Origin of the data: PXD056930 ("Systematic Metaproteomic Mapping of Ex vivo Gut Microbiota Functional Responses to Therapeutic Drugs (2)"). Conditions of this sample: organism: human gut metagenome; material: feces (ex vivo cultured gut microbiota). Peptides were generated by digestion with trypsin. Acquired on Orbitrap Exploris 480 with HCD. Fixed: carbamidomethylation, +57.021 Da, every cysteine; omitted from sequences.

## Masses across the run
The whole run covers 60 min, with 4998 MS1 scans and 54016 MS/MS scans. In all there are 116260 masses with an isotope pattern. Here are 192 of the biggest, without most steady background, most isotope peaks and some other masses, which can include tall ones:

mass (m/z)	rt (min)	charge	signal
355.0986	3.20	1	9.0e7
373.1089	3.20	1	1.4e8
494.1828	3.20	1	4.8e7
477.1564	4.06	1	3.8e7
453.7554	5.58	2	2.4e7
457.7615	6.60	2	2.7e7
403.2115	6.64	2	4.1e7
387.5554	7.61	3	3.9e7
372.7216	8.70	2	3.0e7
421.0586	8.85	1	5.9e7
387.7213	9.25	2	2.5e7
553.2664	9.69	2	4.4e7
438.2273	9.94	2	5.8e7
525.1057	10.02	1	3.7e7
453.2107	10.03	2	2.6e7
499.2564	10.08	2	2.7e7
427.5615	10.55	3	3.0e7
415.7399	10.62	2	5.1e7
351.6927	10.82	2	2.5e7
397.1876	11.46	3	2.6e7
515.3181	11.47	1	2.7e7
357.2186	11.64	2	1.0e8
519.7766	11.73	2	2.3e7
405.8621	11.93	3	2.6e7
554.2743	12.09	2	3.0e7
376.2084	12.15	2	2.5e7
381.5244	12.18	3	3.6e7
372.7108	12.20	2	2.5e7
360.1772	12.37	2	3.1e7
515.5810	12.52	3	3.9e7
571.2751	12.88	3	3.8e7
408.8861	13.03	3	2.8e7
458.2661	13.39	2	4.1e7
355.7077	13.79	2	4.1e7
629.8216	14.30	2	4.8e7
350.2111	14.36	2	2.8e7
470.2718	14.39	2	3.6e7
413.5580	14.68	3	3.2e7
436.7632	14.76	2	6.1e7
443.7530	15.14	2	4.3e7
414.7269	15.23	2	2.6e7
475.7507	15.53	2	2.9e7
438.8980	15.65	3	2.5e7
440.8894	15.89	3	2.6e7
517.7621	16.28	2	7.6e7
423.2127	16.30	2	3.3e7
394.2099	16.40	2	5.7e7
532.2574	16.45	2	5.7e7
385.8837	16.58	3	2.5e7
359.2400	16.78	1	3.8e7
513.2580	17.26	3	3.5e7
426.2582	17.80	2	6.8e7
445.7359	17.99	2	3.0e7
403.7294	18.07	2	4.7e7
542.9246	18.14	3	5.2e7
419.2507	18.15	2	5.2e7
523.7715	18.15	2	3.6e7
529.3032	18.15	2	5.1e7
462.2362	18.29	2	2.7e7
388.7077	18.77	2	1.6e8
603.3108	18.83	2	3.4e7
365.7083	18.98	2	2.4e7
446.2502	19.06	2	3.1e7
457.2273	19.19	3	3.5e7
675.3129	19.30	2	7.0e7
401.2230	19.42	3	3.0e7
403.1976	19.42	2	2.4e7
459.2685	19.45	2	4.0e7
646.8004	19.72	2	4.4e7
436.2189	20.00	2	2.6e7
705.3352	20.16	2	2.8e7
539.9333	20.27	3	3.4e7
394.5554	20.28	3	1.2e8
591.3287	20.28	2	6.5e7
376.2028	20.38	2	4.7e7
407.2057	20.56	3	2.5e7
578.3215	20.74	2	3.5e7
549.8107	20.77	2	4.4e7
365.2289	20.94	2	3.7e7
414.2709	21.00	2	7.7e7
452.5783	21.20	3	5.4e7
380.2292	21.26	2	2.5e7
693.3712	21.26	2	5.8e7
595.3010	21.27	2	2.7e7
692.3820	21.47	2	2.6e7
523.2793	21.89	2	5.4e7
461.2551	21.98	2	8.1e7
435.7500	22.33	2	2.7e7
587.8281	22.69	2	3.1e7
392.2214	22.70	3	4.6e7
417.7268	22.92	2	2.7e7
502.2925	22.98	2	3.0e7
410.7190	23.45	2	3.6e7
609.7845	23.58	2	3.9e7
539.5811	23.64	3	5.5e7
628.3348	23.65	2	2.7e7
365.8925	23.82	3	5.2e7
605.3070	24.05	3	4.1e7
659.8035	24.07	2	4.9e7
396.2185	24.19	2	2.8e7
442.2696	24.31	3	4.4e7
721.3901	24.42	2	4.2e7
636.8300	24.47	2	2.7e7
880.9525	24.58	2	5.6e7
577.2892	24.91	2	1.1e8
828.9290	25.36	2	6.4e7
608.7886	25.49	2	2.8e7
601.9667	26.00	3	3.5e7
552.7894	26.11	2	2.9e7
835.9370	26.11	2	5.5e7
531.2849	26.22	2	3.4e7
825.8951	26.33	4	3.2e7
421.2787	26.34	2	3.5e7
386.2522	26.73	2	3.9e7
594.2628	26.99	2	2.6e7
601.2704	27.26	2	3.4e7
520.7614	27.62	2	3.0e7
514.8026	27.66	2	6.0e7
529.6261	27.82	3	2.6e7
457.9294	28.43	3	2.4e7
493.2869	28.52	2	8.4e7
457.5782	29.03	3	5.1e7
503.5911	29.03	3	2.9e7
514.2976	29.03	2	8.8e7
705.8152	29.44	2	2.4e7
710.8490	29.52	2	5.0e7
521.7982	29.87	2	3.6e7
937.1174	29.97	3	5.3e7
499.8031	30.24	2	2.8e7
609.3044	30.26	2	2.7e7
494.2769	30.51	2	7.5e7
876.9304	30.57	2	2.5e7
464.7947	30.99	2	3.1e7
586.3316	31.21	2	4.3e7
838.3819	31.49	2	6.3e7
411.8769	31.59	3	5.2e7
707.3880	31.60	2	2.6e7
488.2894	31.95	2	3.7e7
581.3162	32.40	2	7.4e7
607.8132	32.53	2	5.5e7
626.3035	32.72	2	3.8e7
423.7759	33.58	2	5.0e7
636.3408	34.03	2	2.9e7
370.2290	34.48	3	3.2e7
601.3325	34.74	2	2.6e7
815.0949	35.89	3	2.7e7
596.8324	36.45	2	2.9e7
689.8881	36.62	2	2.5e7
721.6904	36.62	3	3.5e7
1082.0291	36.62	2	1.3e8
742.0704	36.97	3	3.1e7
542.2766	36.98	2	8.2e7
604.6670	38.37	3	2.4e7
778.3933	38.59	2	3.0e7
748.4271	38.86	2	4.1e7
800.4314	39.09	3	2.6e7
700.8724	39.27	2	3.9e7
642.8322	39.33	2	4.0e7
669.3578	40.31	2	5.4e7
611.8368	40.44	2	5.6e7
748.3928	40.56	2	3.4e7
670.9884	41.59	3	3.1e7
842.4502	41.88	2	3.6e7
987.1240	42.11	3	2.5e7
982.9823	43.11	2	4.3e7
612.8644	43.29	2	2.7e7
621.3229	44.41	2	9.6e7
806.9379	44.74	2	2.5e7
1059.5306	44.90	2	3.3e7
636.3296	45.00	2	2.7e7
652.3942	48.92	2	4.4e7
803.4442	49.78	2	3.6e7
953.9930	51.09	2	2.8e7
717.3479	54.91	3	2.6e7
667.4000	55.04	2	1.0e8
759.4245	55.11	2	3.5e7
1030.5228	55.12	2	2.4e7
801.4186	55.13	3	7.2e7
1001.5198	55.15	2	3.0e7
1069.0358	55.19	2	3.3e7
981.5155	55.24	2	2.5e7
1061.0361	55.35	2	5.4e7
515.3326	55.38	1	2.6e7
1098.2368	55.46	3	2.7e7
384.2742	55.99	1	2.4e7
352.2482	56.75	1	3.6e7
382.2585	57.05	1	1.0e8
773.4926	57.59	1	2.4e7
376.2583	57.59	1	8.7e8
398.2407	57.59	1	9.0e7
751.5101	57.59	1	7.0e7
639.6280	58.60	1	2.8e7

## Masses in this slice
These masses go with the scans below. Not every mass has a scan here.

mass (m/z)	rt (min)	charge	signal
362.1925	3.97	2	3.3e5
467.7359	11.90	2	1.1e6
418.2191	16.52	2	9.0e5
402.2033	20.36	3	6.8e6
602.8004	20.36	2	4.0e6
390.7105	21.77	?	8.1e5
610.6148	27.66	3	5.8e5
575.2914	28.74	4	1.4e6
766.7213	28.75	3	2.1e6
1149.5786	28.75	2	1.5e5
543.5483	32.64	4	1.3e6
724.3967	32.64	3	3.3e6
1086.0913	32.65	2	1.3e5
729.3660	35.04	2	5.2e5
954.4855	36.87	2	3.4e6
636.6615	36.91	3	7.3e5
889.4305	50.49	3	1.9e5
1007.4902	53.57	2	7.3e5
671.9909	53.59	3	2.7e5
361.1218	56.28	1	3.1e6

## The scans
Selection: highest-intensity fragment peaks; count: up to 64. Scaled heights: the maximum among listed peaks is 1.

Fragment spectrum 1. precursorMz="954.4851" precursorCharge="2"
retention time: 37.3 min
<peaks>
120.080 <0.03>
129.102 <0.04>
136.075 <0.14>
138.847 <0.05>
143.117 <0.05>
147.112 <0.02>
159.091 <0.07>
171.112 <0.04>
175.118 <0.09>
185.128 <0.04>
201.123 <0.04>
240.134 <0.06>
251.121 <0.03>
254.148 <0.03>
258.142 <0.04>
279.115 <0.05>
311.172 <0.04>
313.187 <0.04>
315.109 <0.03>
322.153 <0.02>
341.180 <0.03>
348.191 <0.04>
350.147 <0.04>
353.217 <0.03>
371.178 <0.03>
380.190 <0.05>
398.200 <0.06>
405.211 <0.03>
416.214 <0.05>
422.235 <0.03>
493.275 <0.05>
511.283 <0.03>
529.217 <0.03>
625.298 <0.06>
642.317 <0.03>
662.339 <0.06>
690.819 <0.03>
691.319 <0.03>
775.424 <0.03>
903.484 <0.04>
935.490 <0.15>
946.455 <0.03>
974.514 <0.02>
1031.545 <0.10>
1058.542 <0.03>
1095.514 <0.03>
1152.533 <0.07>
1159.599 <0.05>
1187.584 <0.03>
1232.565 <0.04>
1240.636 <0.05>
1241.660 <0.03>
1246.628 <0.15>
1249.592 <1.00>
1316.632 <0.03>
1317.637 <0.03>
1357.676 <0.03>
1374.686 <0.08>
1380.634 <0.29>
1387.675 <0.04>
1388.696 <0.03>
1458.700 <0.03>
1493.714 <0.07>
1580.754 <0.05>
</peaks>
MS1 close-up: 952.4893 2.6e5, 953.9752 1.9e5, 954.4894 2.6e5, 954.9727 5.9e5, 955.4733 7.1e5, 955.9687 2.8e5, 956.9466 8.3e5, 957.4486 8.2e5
Identified fragments: y1 +R = 175.118, y7 = 775.424, y8 +Q = 903.484, y9 +A = 974.514, y10 +G = 1031.545, y11 +Q = 1159.599, y13 +QS = 1374.686, b2 +LA = 185.128, b3 +Y = 348.191, b11 = 1246.628, y13-NH3 = 1357.676, b12-NH3 = 1316.632, internal-AQL = 313.187, imm Y = 136.075, imm W = 159.091, b12-NH3 iso1 = 1317.637
First choice: LAYWQSQGAQLSETVAR - 99%

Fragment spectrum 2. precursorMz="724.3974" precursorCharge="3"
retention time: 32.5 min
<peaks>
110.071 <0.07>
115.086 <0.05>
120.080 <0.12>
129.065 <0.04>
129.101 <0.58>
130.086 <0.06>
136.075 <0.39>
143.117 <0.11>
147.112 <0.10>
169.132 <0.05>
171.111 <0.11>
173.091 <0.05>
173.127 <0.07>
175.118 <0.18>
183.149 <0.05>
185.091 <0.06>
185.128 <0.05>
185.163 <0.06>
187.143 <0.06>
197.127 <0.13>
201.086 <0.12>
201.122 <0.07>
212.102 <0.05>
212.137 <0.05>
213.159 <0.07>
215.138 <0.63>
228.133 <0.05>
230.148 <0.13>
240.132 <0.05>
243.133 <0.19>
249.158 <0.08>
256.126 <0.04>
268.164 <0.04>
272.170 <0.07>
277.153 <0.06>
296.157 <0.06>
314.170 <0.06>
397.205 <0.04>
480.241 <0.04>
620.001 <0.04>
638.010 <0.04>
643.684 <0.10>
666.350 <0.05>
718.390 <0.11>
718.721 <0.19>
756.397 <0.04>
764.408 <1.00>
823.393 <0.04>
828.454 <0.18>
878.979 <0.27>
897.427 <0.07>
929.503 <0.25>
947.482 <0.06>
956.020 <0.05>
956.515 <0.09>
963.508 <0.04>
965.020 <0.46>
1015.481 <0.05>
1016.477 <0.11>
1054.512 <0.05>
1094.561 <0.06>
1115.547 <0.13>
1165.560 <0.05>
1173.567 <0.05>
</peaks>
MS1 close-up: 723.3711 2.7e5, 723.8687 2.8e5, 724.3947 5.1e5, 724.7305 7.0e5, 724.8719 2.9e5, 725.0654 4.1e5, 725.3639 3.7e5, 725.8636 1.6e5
Identified fragments: y1 +R = 175.118, y11^2 = 666.350, y13^2 +PV = 764.408, y14^2 +K = 828.454, y15^2 +T = 878.979, y16^2 +T = 929.503, y16^3 = 620.001, y17^2 +A = 965.020, y17^3 = 643.684, b2 +EI = 243.133, b3 +A = 314.170, y9-NH3 = 1054.512, y17-H2O^2 = 956.020, y17-NH3^2 = 956.515, b3-H2O = 296.157, b4-H2O = 397.205, a2 = 215.138, prec-H2O^3 = 718.390, prec-NH3^3 = 718.721, internal-PV-CO = 169.132, internal-AT = 173.091, internal-IS-CO = 173.127, internal-IA = 185.128, internal-PV = 197.127, internal-IS = 201.122, internal-TK-H2O = 212.137, internal-TK = 230.148, imm F = 120.080
First choice: EIATTKPVFISQGWGPQRR - 90%

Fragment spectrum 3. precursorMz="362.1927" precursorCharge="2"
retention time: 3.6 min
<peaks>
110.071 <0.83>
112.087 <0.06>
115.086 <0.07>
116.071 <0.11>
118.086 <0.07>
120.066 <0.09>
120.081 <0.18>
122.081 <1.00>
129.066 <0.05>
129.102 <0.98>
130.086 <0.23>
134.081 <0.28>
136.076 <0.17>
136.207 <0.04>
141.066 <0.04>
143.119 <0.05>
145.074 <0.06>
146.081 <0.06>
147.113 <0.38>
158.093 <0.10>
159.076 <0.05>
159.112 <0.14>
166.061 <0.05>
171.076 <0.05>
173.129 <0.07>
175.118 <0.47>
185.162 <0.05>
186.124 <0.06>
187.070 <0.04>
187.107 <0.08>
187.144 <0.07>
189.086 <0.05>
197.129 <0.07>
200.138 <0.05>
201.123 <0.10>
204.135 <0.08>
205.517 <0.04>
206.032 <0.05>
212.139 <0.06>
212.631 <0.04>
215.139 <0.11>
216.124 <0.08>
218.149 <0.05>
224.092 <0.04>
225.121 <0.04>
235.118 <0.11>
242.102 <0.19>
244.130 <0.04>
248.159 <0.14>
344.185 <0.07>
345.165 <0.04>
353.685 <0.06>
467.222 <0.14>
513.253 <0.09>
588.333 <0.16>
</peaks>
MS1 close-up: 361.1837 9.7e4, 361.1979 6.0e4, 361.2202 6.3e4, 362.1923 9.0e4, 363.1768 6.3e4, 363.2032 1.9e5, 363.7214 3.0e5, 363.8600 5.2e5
Identified fragments: no ion series assigned
First choice: no confident match

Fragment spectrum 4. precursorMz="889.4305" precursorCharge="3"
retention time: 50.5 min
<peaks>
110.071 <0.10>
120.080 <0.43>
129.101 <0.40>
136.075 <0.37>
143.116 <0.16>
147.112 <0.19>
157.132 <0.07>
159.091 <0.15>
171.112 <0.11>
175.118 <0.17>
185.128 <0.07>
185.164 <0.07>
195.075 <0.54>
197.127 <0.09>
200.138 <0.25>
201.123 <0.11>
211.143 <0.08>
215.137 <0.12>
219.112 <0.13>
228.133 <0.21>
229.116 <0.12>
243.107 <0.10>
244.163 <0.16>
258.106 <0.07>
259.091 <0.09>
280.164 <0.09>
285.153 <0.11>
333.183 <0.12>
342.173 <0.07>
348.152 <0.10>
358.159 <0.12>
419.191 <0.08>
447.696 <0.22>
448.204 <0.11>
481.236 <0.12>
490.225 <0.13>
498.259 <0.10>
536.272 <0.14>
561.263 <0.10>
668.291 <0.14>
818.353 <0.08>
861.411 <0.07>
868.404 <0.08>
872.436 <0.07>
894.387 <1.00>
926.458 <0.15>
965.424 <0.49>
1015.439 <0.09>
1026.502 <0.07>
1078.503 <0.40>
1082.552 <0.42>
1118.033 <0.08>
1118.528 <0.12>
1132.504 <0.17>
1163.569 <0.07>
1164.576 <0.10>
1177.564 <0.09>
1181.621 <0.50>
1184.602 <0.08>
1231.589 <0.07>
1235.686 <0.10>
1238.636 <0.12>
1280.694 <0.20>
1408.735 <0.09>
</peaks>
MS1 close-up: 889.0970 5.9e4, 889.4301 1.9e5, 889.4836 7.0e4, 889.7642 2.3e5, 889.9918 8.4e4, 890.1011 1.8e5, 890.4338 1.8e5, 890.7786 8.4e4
Identified fragments: y1 +R = 175.118, y3 +AS = 333.183, y4 +D = 448.204, y6 +GY = 668.291, y8 +PE = 894.387, y8^2 = 447.696, y9 +A = 965.424, y10 +I = 1078.503, y11 +V = 1177.564, b2 +AF = 219.112, b3 +E = 348.152, b4 +A = 419.191, b5 +A = 490.225, b6 +A = 561.263, b8 +QE = 818.353, b12 = 1132.504, b13 +V = 1231.589, b11-H2O = 1015.439, internal-AAAQ = 342.173, internal-VEE = 358.159, imm F = 120.080, imm Y = 136.075
First choice: AFEAAAQEGSAVVEEVIAPEGYDASR - 99%

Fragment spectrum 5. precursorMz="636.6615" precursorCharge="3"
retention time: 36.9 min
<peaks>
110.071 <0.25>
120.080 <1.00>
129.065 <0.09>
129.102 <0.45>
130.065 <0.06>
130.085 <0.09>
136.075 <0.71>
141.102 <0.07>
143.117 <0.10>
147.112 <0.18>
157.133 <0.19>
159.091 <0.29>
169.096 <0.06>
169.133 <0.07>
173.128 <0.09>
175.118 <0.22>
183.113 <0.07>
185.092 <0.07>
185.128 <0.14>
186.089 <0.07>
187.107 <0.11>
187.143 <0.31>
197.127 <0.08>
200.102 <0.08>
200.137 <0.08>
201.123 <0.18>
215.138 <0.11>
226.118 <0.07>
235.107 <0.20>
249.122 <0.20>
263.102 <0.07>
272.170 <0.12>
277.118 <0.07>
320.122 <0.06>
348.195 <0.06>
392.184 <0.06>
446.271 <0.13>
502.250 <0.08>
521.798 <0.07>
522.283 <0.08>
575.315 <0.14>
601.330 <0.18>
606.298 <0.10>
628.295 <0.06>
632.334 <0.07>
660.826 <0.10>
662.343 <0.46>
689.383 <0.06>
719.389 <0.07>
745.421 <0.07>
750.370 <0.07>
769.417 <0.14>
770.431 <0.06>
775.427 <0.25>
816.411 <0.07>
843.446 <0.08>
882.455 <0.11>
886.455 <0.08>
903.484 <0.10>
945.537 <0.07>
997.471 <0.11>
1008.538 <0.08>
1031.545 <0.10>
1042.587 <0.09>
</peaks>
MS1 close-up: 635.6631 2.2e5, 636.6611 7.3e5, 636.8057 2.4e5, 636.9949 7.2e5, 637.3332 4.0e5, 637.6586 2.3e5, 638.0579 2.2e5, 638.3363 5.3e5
The same neutral mass as scan 1, at another charge and at about the same time. Recurring here: that scan's b2, b3, y1, y7, y8 and y10.
Identified fragments: y1 +R = 175.118, y4 +TVA = 446.271, y5 +E = 575.315, y7 +LS = 775.427, y8 +Q = 903.484, y10 +GA = 1031.545, b2 +LA = 185.128, b3 +Y = 348.195, y8-NH3 = 886.455, a2 = 157.133, imm Y = 136.075, imm W = 159.091
First choice: LAYWQSQGAQLSETVAR - 99%

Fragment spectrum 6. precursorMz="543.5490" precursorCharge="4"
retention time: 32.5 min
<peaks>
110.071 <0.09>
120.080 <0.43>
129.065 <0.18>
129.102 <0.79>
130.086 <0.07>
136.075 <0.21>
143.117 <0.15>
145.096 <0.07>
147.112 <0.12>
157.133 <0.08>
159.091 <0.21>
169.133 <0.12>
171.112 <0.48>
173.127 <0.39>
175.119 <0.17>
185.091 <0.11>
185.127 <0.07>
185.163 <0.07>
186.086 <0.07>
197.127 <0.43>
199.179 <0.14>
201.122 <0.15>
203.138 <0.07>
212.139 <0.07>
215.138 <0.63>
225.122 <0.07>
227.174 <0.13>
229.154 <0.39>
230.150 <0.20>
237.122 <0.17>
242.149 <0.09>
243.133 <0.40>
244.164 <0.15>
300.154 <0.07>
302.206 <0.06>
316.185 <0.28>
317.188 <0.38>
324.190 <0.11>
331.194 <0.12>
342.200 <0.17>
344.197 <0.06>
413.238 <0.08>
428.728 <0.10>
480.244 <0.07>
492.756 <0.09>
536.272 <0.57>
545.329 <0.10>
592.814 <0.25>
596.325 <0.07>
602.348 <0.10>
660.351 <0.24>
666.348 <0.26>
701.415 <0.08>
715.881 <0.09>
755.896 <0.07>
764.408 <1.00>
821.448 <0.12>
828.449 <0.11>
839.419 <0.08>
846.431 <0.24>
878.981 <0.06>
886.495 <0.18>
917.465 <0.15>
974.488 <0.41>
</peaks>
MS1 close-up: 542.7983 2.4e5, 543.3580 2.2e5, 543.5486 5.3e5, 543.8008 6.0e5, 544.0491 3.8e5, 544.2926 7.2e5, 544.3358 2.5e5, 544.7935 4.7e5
Same neutral mass as scan 2, at another charge and at about the same time. The peaks in common include that scan's b2, y1, y11^2, y13^2, y14^2 and y15^2.
Identified fragments: y1 +R = 175.119, y7^2 = 428.728, y8^2 +Q = 492.756, y9^2 +S = 536.272, y10^2 +I = 592.814, y11^2 +F = 666.348, y12^2 +V = 715.881, y13^2 +P = 764.408, y14^2 +K = 828.449, y15^2 +T = 878.981, b2 +EI = 243.133, y5-NH3 = 596.325, y7-NH3 = 839.419, y13-NH3^2 = 755.896, b2-H2O = 225.122, a2 = 215.138, internal-PVF = 344.197, imm F = 120.080, imm W = 159.091
First choice: EIATTKPVFISQGWGPQRR - 99%
Probably mixed in: LGAWDTLSPK (2+, m/z 544.29): y1 = 147.112, b2 = 171.112, b3 = 242.149, y2 = 244.164, y3 = 331.194, y5 = 545.329, y6 = 660.351, y7 = 846.431, y8 = 917.465, y9 = 974.488

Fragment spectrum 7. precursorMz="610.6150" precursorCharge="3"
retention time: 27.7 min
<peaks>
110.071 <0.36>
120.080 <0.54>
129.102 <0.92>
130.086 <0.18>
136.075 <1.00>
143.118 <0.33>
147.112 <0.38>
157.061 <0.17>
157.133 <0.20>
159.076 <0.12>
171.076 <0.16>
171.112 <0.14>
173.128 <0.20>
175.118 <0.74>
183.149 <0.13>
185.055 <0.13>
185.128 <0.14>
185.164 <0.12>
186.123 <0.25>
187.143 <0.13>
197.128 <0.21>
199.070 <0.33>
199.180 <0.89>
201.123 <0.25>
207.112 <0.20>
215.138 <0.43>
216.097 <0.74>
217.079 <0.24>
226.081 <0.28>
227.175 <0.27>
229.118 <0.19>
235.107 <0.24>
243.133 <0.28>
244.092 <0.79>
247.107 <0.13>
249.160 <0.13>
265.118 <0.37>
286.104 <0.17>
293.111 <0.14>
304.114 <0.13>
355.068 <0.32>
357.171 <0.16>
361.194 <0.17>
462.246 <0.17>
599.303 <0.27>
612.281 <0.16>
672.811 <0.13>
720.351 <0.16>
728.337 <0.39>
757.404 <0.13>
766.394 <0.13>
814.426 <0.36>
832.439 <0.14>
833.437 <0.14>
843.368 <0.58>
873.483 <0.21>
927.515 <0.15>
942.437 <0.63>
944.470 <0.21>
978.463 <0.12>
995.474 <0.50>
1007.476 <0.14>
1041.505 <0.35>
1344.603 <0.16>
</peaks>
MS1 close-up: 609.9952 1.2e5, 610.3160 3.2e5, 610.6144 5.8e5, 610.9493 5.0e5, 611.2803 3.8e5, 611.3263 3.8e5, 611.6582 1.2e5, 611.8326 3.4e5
Identified fragments: y1 +R = 175.118, y2 +W = 361.194, y3 +T = 462.246, y4 +H = 599.303, y5 +E = 728.337, y6 +D = 843.368, y7 +V = 942.437, y8 +V = 1041.505, y11 +SSE = 1344.603, y11^2 = 672.811, b2 +NE = 244.092, b3 +I = 357.171, b2-H2O = 226.081, a2 = 216.097, internal-ESS-H2O = 286.104, internal-ESS = 304.114, imm H = 110.071
First choice: NEIESSEVVDEHTWR - 99%

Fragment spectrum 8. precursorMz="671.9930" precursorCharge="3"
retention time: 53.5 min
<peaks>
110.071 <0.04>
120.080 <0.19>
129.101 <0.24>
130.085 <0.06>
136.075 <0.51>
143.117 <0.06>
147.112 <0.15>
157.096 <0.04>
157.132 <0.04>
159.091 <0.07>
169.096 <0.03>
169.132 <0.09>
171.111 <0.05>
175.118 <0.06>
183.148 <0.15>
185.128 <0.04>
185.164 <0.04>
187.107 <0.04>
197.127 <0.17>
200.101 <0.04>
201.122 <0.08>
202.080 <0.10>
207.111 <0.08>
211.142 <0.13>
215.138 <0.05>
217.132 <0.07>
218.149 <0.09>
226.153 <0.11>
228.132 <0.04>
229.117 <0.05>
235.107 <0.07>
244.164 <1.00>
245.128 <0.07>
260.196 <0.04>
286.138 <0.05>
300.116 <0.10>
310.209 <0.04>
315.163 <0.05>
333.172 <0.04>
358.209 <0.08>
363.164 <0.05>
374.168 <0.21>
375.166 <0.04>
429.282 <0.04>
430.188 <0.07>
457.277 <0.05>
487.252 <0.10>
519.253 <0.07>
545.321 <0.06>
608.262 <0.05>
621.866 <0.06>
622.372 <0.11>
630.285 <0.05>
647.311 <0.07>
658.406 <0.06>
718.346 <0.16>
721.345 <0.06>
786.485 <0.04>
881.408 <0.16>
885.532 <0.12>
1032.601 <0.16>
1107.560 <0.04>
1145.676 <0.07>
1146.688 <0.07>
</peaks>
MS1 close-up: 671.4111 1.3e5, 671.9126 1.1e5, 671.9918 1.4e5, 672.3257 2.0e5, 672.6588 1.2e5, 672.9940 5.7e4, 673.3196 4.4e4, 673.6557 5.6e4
Identified fragments: y1 +K = 147.112, y2 +A = 218.149, y3 +D = 333.172, y4 +W = 519.253, y5 +Q = 647.311, y6 +A = 718.346, y7 +Y = 881.408, b2 +YA = 235.107, b5 +PFE = 608.262, b6 +I = 721.345, y1-H2O = 129.101, y1-NH3 = 130.085, y2-NH3 = 201.122, y3-H2O = 315.163, y5-NH3 = 630.285, a2 = 207.111, internal-PSD = 300.116, internal-YAQ = 363.164, internal-PFE = 374.168, internal-PFEI = 487.252, imm F = 120.080, imm Y = 136.075, imm W = 159.091
First choice: YAPFEIPSDIYAQWDAK - 99%
Probably mixed in: VPLFVQIGEVIK (2+, m/z 671.41): b2 = 197.127, y2 = 260.196, b3 = 310.209, b4 = 457.277, y5 = 545.321, y6 = 658.406, y8 = 885.532, y9 = 1032.601, y10 = 1145.676

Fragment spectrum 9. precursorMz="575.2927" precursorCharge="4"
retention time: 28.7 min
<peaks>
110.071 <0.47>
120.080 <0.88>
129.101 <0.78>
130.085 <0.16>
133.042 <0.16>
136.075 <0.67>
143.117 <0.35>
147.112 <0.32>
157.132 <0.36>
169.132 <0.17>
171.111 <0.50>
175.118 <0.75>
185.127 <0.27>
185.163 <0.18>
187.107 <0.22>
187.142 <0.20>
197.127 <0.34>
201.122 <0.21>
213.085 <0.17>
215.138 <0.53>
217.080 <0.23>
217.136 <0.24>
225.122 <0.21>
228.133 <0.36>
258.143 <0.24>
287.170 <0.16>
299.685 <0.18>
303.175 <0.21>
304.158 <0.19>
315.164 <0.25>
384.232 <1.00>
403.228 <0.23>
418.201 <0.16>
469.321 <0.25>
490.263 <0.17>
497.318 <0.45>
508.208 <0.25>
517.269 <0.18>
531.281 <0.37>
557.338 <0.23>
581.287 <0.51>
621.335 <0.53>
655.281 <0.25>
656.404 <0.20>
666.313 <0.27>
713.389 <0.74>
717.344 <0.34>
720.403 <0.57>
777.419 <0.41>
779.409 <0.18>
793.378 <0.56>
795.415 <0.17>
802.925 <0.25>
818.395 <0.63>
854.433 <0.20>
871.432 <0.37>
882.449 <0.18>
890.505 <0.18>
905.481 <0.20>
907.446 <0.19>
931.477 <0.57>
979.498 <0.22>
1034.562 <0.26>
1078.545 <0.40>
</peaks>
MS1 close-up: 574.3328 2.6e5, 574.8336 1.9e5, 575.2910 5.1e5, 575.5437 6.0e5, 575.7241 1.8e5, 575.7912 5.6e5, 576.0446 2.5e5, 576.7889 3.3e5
Identified fragments: y1 +R = 175.118, y2 +E = 304.158, y3 +V = 403.228, y4 +Q = 531.281, y6 +GE = 717.344, y7 +T = 818.395, y8 +I = 931.477, y9 +F = 1078.545, y14^2 = 793.378, b3 +RVQ = 384.232, b4 +I = 497.318, b5^2 +T = 299.685, b6 +D = 713.389, b2-NH3^2 = 120.080, a4 = 469.321, internal-PGDTH = 508.208, internal-PGDTHF = 655.281, imm H = 110.071
First choice: RVQITDPGDTHFITGEQVER - 99%
Probably mixed in: IGSGLVTVM[Oxidation]VR (2+, m/z 574.33): b2 = 171.111, b3 = 258.143, b4 = 315.164, y5 = 621.335, y6 = 720.403, y8 = 890.505, y10 = 1034.562

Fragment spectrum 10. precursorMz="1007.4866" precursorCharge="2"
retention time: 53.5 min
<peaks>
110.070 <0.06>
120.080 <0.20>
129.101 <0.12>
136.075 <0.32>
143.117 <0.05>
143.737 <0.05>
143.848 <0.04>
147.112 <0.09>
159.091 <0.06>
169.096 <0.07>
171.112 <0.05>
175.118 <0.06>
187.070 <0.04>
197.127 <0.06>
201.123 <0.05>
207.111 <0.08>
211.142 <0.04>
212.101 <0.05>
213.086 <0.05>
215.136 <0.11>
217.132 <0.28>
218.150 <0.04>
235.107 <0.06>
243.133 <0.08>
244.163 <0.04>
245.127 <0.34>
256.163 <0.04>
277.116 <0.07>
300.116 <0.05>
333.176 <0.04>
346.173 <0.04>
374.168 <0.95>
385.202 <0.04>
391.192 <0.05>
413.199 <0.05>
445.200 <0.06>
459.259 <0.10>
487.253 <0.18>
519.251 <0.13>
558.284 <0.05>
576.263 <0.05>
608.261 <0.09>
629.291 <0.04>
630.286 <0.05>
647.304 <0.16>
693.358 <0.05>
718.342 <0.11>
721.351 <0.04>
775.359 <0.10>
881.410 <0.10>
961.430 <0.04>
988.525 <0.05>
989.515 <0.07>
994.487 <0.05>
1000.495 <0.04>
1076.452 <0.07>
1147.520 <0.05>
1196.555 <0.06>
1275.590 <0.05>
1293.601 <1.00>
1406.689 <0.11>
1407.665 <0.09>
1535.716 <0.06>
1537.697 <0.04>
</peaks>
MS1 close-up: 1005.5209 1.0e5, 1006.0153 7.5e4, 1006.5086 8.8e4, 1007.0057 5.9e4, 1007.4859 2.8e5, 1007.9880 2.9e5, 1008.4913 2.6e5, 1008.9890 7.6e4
Same neutral mass as scan 8, at another charge and at about the same time. The peaks in common include that scan's b6, y1, y2, y3, y4, y5, y6 and y7.
Identified fragments: y1 +K = 147.112, y2 +A = 218.150, y3 +D = 333.176, y4 +W = 519.251, y5 +Q = 647.304, y6 +A = 718.342, y7 +Y = 881.410, y8 +I = 994.487, y10 +SD = 1196.555, y11 +P = 1293.601, y12 +I = 1406.689, y13 +E = 1535.716, b2 +YA = 235.107, b5 +PFE = 608.261, b6 +I = 721.351, y1-H2O = 129.101, y2-NH3 = 201.123, y5-H2O = 629.291, y5-NH3 = 630.286, y11-H2O = 1275.590, a2 = 207.111, a6 = 693.358, internal-AP = 169.096, internal-DA = 187.070, internal-IP = 211.142, internal-EI-CO = 215.136, internal-PF-CO = 217.132, internal-EI = 243.133, internal-PF = 245.127, internal-FE = 277.116, internal-PSD = 300.116, internal-PFE = 374.168, internal-IPSD = 413.199, internal-PFEI = 487.253, internal-PSDIY = 576.263, imm F = 120.080, imm Y = 136.075, imm W = 159.091
First choice: YAPFEIPSDIYAQWDAK - 99%

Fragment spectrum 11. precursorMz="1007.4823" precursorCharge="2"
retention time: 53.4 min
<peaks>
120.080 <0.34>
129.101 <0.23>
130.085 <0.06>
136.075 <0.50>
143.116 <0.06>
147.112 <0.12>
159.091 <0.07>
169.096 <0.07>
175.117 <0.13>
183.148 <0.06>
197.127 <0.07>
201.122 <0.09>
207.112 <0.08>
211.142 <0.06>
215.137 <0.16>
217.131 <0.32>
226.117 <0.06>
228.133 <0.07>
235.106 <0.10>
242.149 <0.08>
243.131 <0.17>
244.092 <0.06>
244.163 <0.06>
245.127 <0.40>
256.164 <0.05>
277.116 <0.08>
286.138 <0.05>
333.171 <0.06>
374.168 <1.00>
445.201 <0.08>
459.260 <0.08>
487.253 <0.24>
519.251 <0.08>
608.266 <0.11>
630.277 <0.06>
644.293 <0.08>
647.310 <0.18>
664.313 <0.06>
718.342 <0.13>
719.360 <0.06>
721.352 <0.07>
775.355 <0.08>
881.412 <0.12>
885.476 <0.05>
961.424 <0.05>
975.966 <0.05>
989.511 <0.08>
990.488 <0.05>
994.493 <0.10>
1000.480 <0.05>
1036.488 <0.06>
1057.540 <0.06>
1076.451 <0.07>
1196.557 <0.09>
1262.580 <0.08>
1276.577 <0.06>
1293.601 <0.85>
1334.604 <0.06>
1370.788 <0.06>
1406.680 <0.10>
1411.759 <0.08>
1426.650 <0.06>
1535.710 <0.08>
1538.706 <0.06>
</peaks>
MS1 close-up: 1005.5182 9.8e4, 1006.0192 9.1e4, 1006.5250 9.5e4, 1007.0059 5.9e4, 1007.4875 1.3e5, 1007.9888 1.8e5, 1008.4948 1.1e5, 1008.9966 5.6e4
The same neutral mass as scan 8, at another charge and at about the same time. Shared peaks include scan 8's b5, b6, y1, y3, y4, y5, y6 and y7.
Identified fragments: y1 +K = 147.112, y3 +DA = 333.171, y4 +W = 519.251, y5 +Q = 647.310, y6 +A = 718.342, y7 +Y = 881.412, y8 +I = 994.493, y10 +SD = 1196.557, y11 +P = 1293.601, y12 +I = 1406.680, y13 +E = 1535.710, b2 +YA = 235.106, b5 +PFE = 608.266, b6 +I = 721.352, y1-H2O = 129.101, y1-NH3 = 130.085, y2-NH3 = 201.122, y5-NH3 = 630.277, y11-NH3 = 1276.577, a2 = 207.112, internal-AP = 169.096, internal-IP-CO = 183.148, internal-IP = 211.142, internal-EI-CO = 215.137, internal-PF-CO = 217.131, internal-EI = 243.131, internal-PF = 245.127, internal-FE = 277.116, internal-PFE = 374.168, internal-PFEI = 487.253, imm F = 120.080, imm Y = 136.075, imm W = 159.091
First choice: YAPFEIPSDIYAQWDAK - 99%

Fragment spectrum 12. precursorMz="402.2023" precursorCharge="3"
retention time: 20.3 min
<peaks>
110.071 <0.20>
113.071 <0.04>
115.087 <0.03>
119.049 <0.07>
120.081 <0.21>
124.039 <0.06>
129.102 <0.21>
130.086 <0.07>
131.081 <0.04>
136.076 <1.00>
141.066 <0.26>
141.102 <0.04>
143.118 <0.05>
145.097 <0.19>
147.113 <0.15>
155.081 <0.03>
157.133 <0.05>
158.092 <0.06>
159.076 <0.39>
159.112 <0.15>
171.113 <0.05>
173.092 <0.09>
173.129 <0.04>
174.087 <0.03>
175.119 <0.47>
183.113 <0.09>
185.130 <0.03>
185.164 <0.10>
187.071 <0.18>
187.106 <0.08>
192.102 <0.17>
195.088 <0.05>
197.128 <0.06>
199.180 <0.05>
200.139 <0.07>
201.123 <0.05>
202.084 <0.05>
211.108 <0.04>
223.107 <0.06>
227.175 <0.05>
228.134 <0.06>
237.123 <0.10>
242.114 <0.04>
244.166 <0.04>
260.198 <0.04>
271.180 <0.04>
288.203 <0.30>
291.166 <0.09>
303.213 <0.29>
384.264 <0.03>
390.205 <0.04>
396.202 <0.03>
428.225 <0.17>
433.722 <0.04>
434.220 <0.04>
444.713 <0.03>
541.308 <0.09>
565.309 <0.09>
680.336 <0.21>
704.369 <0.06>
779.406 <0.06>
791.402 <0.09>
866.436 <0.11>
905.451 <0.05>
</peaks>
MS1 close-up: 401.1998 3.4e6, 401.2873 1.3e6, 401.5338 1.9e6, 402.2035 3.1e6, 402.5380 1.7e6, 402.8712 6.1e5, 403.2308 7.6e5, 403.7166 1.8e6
Identified fragments: y1 +K = 147.113, y3 +GS = 291.166, y4 +H = 428.225, y5 +I = 541.308, y6 +Y = 704.369, y7 +S = 791.402, y7^2 = 396.202, y8 +N = 905.451, b2 +GE = 187.071, y1-H2O = 129.102, y1-NH3 = 130.086, y8-NH3^2 = 444.713, a2 = 159.076, imm H = 110.071, imm Y = 136.076
First choice: GELNSYIHGSK - 99%
Probably mixed in: YTASVDFDKR (3+, m/z 401.20): y1 = 175.119, y2 = 303.213, y4 = 565.309, y5 = 680.336, y6 = 779.406, y7 = 866.436

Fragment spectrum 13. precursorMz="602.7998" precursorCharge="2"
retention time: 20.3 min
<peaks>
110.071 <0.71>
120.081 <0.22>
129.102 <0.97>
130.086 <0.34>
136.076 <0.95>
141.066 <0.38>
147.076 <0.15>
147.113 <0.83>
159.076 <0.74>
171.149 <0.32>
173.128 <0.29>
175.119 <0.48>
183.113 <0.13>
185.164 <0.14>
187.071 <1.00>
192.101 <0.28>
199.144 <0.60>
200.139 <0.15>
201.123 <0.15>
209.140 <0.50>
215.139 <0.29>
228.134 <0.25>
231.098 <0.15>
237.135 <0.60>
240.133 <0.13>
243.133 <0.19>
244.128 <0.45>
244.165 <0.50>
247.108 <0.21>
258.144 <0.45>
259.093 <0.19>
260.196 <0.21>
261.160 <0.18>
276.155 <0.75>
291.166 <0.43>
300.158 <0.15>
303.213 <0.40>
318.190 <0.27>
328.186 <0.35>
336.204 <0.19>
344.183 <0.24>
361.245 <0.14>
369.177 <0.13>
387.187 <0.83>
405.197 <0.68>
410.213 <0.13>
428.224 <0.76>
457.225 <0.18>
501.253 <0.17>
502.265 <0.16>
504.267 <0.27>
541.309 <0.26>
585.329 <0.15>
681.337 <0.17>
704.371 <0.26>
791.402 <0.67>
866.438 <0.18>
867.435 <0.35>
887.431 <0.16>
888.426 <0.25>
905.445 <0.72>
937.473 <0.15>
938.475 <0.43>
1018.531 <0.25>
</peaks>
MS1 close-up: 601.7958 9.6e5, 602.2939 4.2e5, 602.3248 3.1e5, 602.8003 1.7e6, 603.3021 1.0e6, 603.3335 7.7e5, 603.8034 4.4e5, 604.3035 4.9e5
Same neutral mass as scan 12, in a different charge state and at about the same time. Recurring here: that scan's b2, y1, y3, y4, y5, y6, y7 and y8.
Identified fragments: y1 +K = 147.113, y3 +GS = 291.166, y4 +H = 428.224, y5 +I = 541.309, y6 +Y = 704.371, y7 +S = 791.402, y8 +N = 905.445, y9 +L = 1018.531, b2 +GE = 187.071, b3 +L = 300.158, y1-H2O = 129.102, y1-NH3 = 130.086, y4-H2O = 410.213, y8-H2O = 887.431, y8-NH3 = 888.426, y9-NH3^2 = 501.253, a2 = 159.076, imm H = 110.071, imm Y = 136.076
First choice: GELNSYIHGSK - 99%

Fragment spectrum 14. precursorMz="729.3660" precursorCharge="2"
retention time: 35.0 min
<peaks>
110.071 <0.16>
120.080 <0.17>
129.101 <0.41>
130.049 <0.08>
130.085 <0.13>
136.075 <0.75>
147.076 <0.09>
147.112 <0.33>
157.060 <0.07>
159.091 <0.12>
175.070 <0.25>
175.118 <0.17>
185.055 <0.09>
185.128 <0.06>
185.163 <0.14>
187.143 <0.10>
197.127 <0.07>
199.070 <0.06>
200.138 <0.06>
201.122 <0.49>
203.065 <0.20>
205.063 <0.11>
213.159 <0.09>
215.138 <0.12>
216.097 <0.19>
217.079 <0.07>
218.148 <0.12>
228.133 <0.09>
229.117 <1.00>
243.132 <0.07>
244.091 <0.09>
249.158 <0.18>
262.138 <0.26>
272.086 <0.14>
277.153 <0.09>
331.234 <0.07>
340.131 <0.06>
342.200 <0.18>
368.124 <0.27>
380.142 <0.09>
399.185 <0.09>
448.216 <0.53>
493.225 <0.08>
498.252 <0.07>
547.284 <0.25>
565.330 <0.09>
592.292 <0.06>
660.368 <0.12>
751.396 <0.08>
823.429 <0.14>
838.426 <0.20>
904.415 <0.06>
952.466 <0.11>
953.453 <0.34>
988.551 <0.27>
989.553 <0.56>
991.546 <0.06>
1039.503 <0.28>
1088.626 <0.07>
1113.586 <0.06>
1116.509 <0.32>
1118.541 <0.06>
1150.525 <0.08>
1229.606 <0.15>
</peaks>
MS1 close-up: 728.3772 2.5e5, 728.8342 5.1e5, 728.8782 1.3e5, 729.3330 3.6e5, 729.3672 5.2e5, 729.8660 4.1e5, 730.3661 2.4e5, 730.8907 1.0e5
Identified fragments: y1 +K = 147.112, y2 +A = 218.148, y3 +I = 331.234, y5 +SF = 565.330, y7 +GE = 751.396, y8 +S = 838.426, y9 +D = 953.453, y10 +Y = 1116.509, y11 +L = 1229.606, b2 +VE = 229.117, b3 +L = 342.200, y1-H2O = 129.101, y1-NH3 = 130.085, y2-H2O = 200.138, a2 = 201.122, imm F = 120.080, imm Y = 136.075
First choice: VELYDSGESFIAK - 90%

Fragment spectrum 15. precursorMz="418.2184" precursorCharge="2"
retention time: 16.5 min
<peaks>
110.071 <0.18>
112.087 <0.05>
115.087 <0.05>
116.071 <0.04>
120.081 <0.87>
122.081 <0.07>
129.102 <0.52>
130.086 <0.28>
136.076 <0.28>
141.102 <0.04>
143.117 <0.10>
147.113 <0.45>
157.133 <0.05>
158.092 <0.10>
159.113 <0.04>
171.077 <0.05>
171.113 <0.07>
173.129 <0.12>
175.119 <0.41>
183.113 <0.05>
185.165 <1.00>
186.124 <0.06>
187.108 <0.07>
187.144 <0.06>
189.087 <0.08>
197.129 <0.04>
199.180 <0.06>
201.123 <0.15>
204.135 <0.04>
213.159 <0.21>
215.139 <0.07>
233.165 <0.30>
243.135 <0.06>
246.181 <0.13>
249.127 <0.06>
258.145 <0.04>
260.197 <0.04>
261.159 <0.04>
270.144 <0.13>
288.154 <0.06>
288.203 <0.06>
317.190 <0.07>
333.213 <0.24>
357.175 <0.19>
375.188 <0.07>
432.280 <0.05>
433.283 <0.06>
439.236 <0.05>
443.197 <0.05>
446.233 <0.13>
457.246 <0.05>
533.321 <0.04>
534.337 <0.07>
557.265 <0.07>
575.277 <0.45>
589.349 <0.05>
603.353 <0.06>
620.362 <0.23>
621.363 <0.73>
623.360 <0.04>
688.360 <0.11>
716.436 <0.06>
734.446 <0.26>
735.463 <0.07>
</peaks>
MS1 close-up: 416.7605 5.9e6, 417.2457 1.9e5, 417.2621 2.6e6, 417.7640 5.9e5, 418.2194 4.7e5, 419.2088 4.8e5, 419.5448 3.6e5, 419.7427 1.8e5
Identified fragments: y1 +R = 175.119, y3 +AA = 317.190, y4 +E = 446.233, y5 +E = 575.277, y6 +L = 688.360, b2 +FL = 261.159, y1-NH3 = 158.092, y5-H2O = 557.265, a2 = 233.165, imm R-NH3 = 112.087, imm F = 120.081
First choice: FLEEAAR - 85%

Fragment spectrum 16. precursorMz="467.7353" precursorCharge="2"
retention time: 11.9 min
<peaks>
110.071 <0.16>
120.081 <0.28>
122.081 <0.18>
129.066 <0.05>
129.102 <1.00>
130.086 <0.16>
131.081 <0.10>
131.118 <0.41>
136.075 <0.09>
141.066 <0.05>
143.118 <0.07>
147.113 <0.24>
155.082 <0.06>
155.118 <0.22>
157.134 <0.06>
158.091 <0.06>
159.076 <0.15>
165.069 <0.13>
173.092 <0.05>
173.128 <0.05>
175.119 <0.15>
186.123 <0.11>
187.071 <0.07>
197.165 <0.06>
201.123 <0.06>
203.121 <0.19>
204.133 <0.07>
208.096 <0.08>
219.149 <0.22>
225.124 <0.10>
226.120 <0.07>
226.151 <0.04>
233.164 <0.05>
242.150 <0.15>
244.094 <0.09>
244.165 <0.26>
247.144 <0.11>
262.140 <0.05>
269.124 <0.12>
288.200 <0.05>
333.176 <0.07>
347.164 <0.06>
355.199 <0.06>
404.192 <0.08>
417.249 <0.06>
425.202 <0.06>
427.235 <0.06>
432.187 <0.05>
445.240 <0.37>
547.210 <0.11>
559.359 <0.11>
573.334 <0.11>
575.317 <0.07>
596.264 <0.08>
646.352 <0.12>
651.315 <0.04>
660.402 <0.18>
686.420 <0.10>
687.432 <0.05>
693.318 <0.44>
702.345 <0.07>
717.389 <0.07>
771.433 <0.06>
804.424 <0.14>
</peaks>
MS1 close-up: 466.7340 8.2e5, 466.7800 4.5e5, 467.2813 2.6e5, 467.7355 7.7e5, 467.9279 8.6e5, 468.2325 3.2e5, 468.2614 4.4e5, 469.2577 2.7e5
Identified fragments: y1 +K = 147.113, y2 +D = 262.140, y3 +Y = 425.202, y5 +GN = 596.264, y6 +P = 693.318, y6^2 = 347.164, b2 +LQ = 242.150, y1-H2O = 129.102, y1-NH3 = 130.086, b2-NH3 = 225.124, imm Y = 136.075
First choice: LQPGNYDK - 98%
Probably mixed in: KIADGLSAANKGEK (3+, m/z 467.93): y3 = 333.176, y5 = 575.317, y6 = 646.352, y7 = 717.389, y8 = 804.424

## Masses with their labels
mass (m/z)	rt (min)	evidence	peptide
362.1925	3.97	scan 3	unassigned
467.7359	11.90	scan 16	LQPGNYDK
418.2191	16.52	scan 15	FLEEAAR
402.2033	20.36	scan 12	GELNSYIHGSK
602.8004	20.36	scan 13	GELNSYIHGSK
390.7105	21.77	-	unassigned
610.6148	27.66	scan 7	NEIESSEVVDEHTWR
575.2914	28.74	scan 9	RVQITDPGDTHFITGEQVER
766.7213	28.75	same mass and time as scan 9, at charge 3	RVQITDPGDTHFITGEQVER
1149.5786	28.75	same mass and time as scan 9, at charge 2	RVQITDPGDTHFITGEQVER
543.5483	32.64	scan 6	EIATTKPVFISQGWGPQRR
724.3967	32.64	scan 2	EIATTKPVFISQGWGPQRR
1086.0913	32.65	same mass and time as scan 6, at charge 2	EIATTKPVFISQGWGPQRR
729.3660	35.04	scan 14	VELYDSGESFIAK
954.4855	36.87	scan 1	LAYWQSQGAQLSETVAR
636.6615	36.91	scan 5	LAYWQSQGAQLSETVAR
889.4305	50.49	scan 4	AFEAAAQEGSAVVEEVIAPEGYDASR
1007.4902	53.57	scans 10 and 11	YAPFEIPSDIYAQWDAK
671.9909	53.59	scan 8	YAPFEIPSDIYAQWDAK
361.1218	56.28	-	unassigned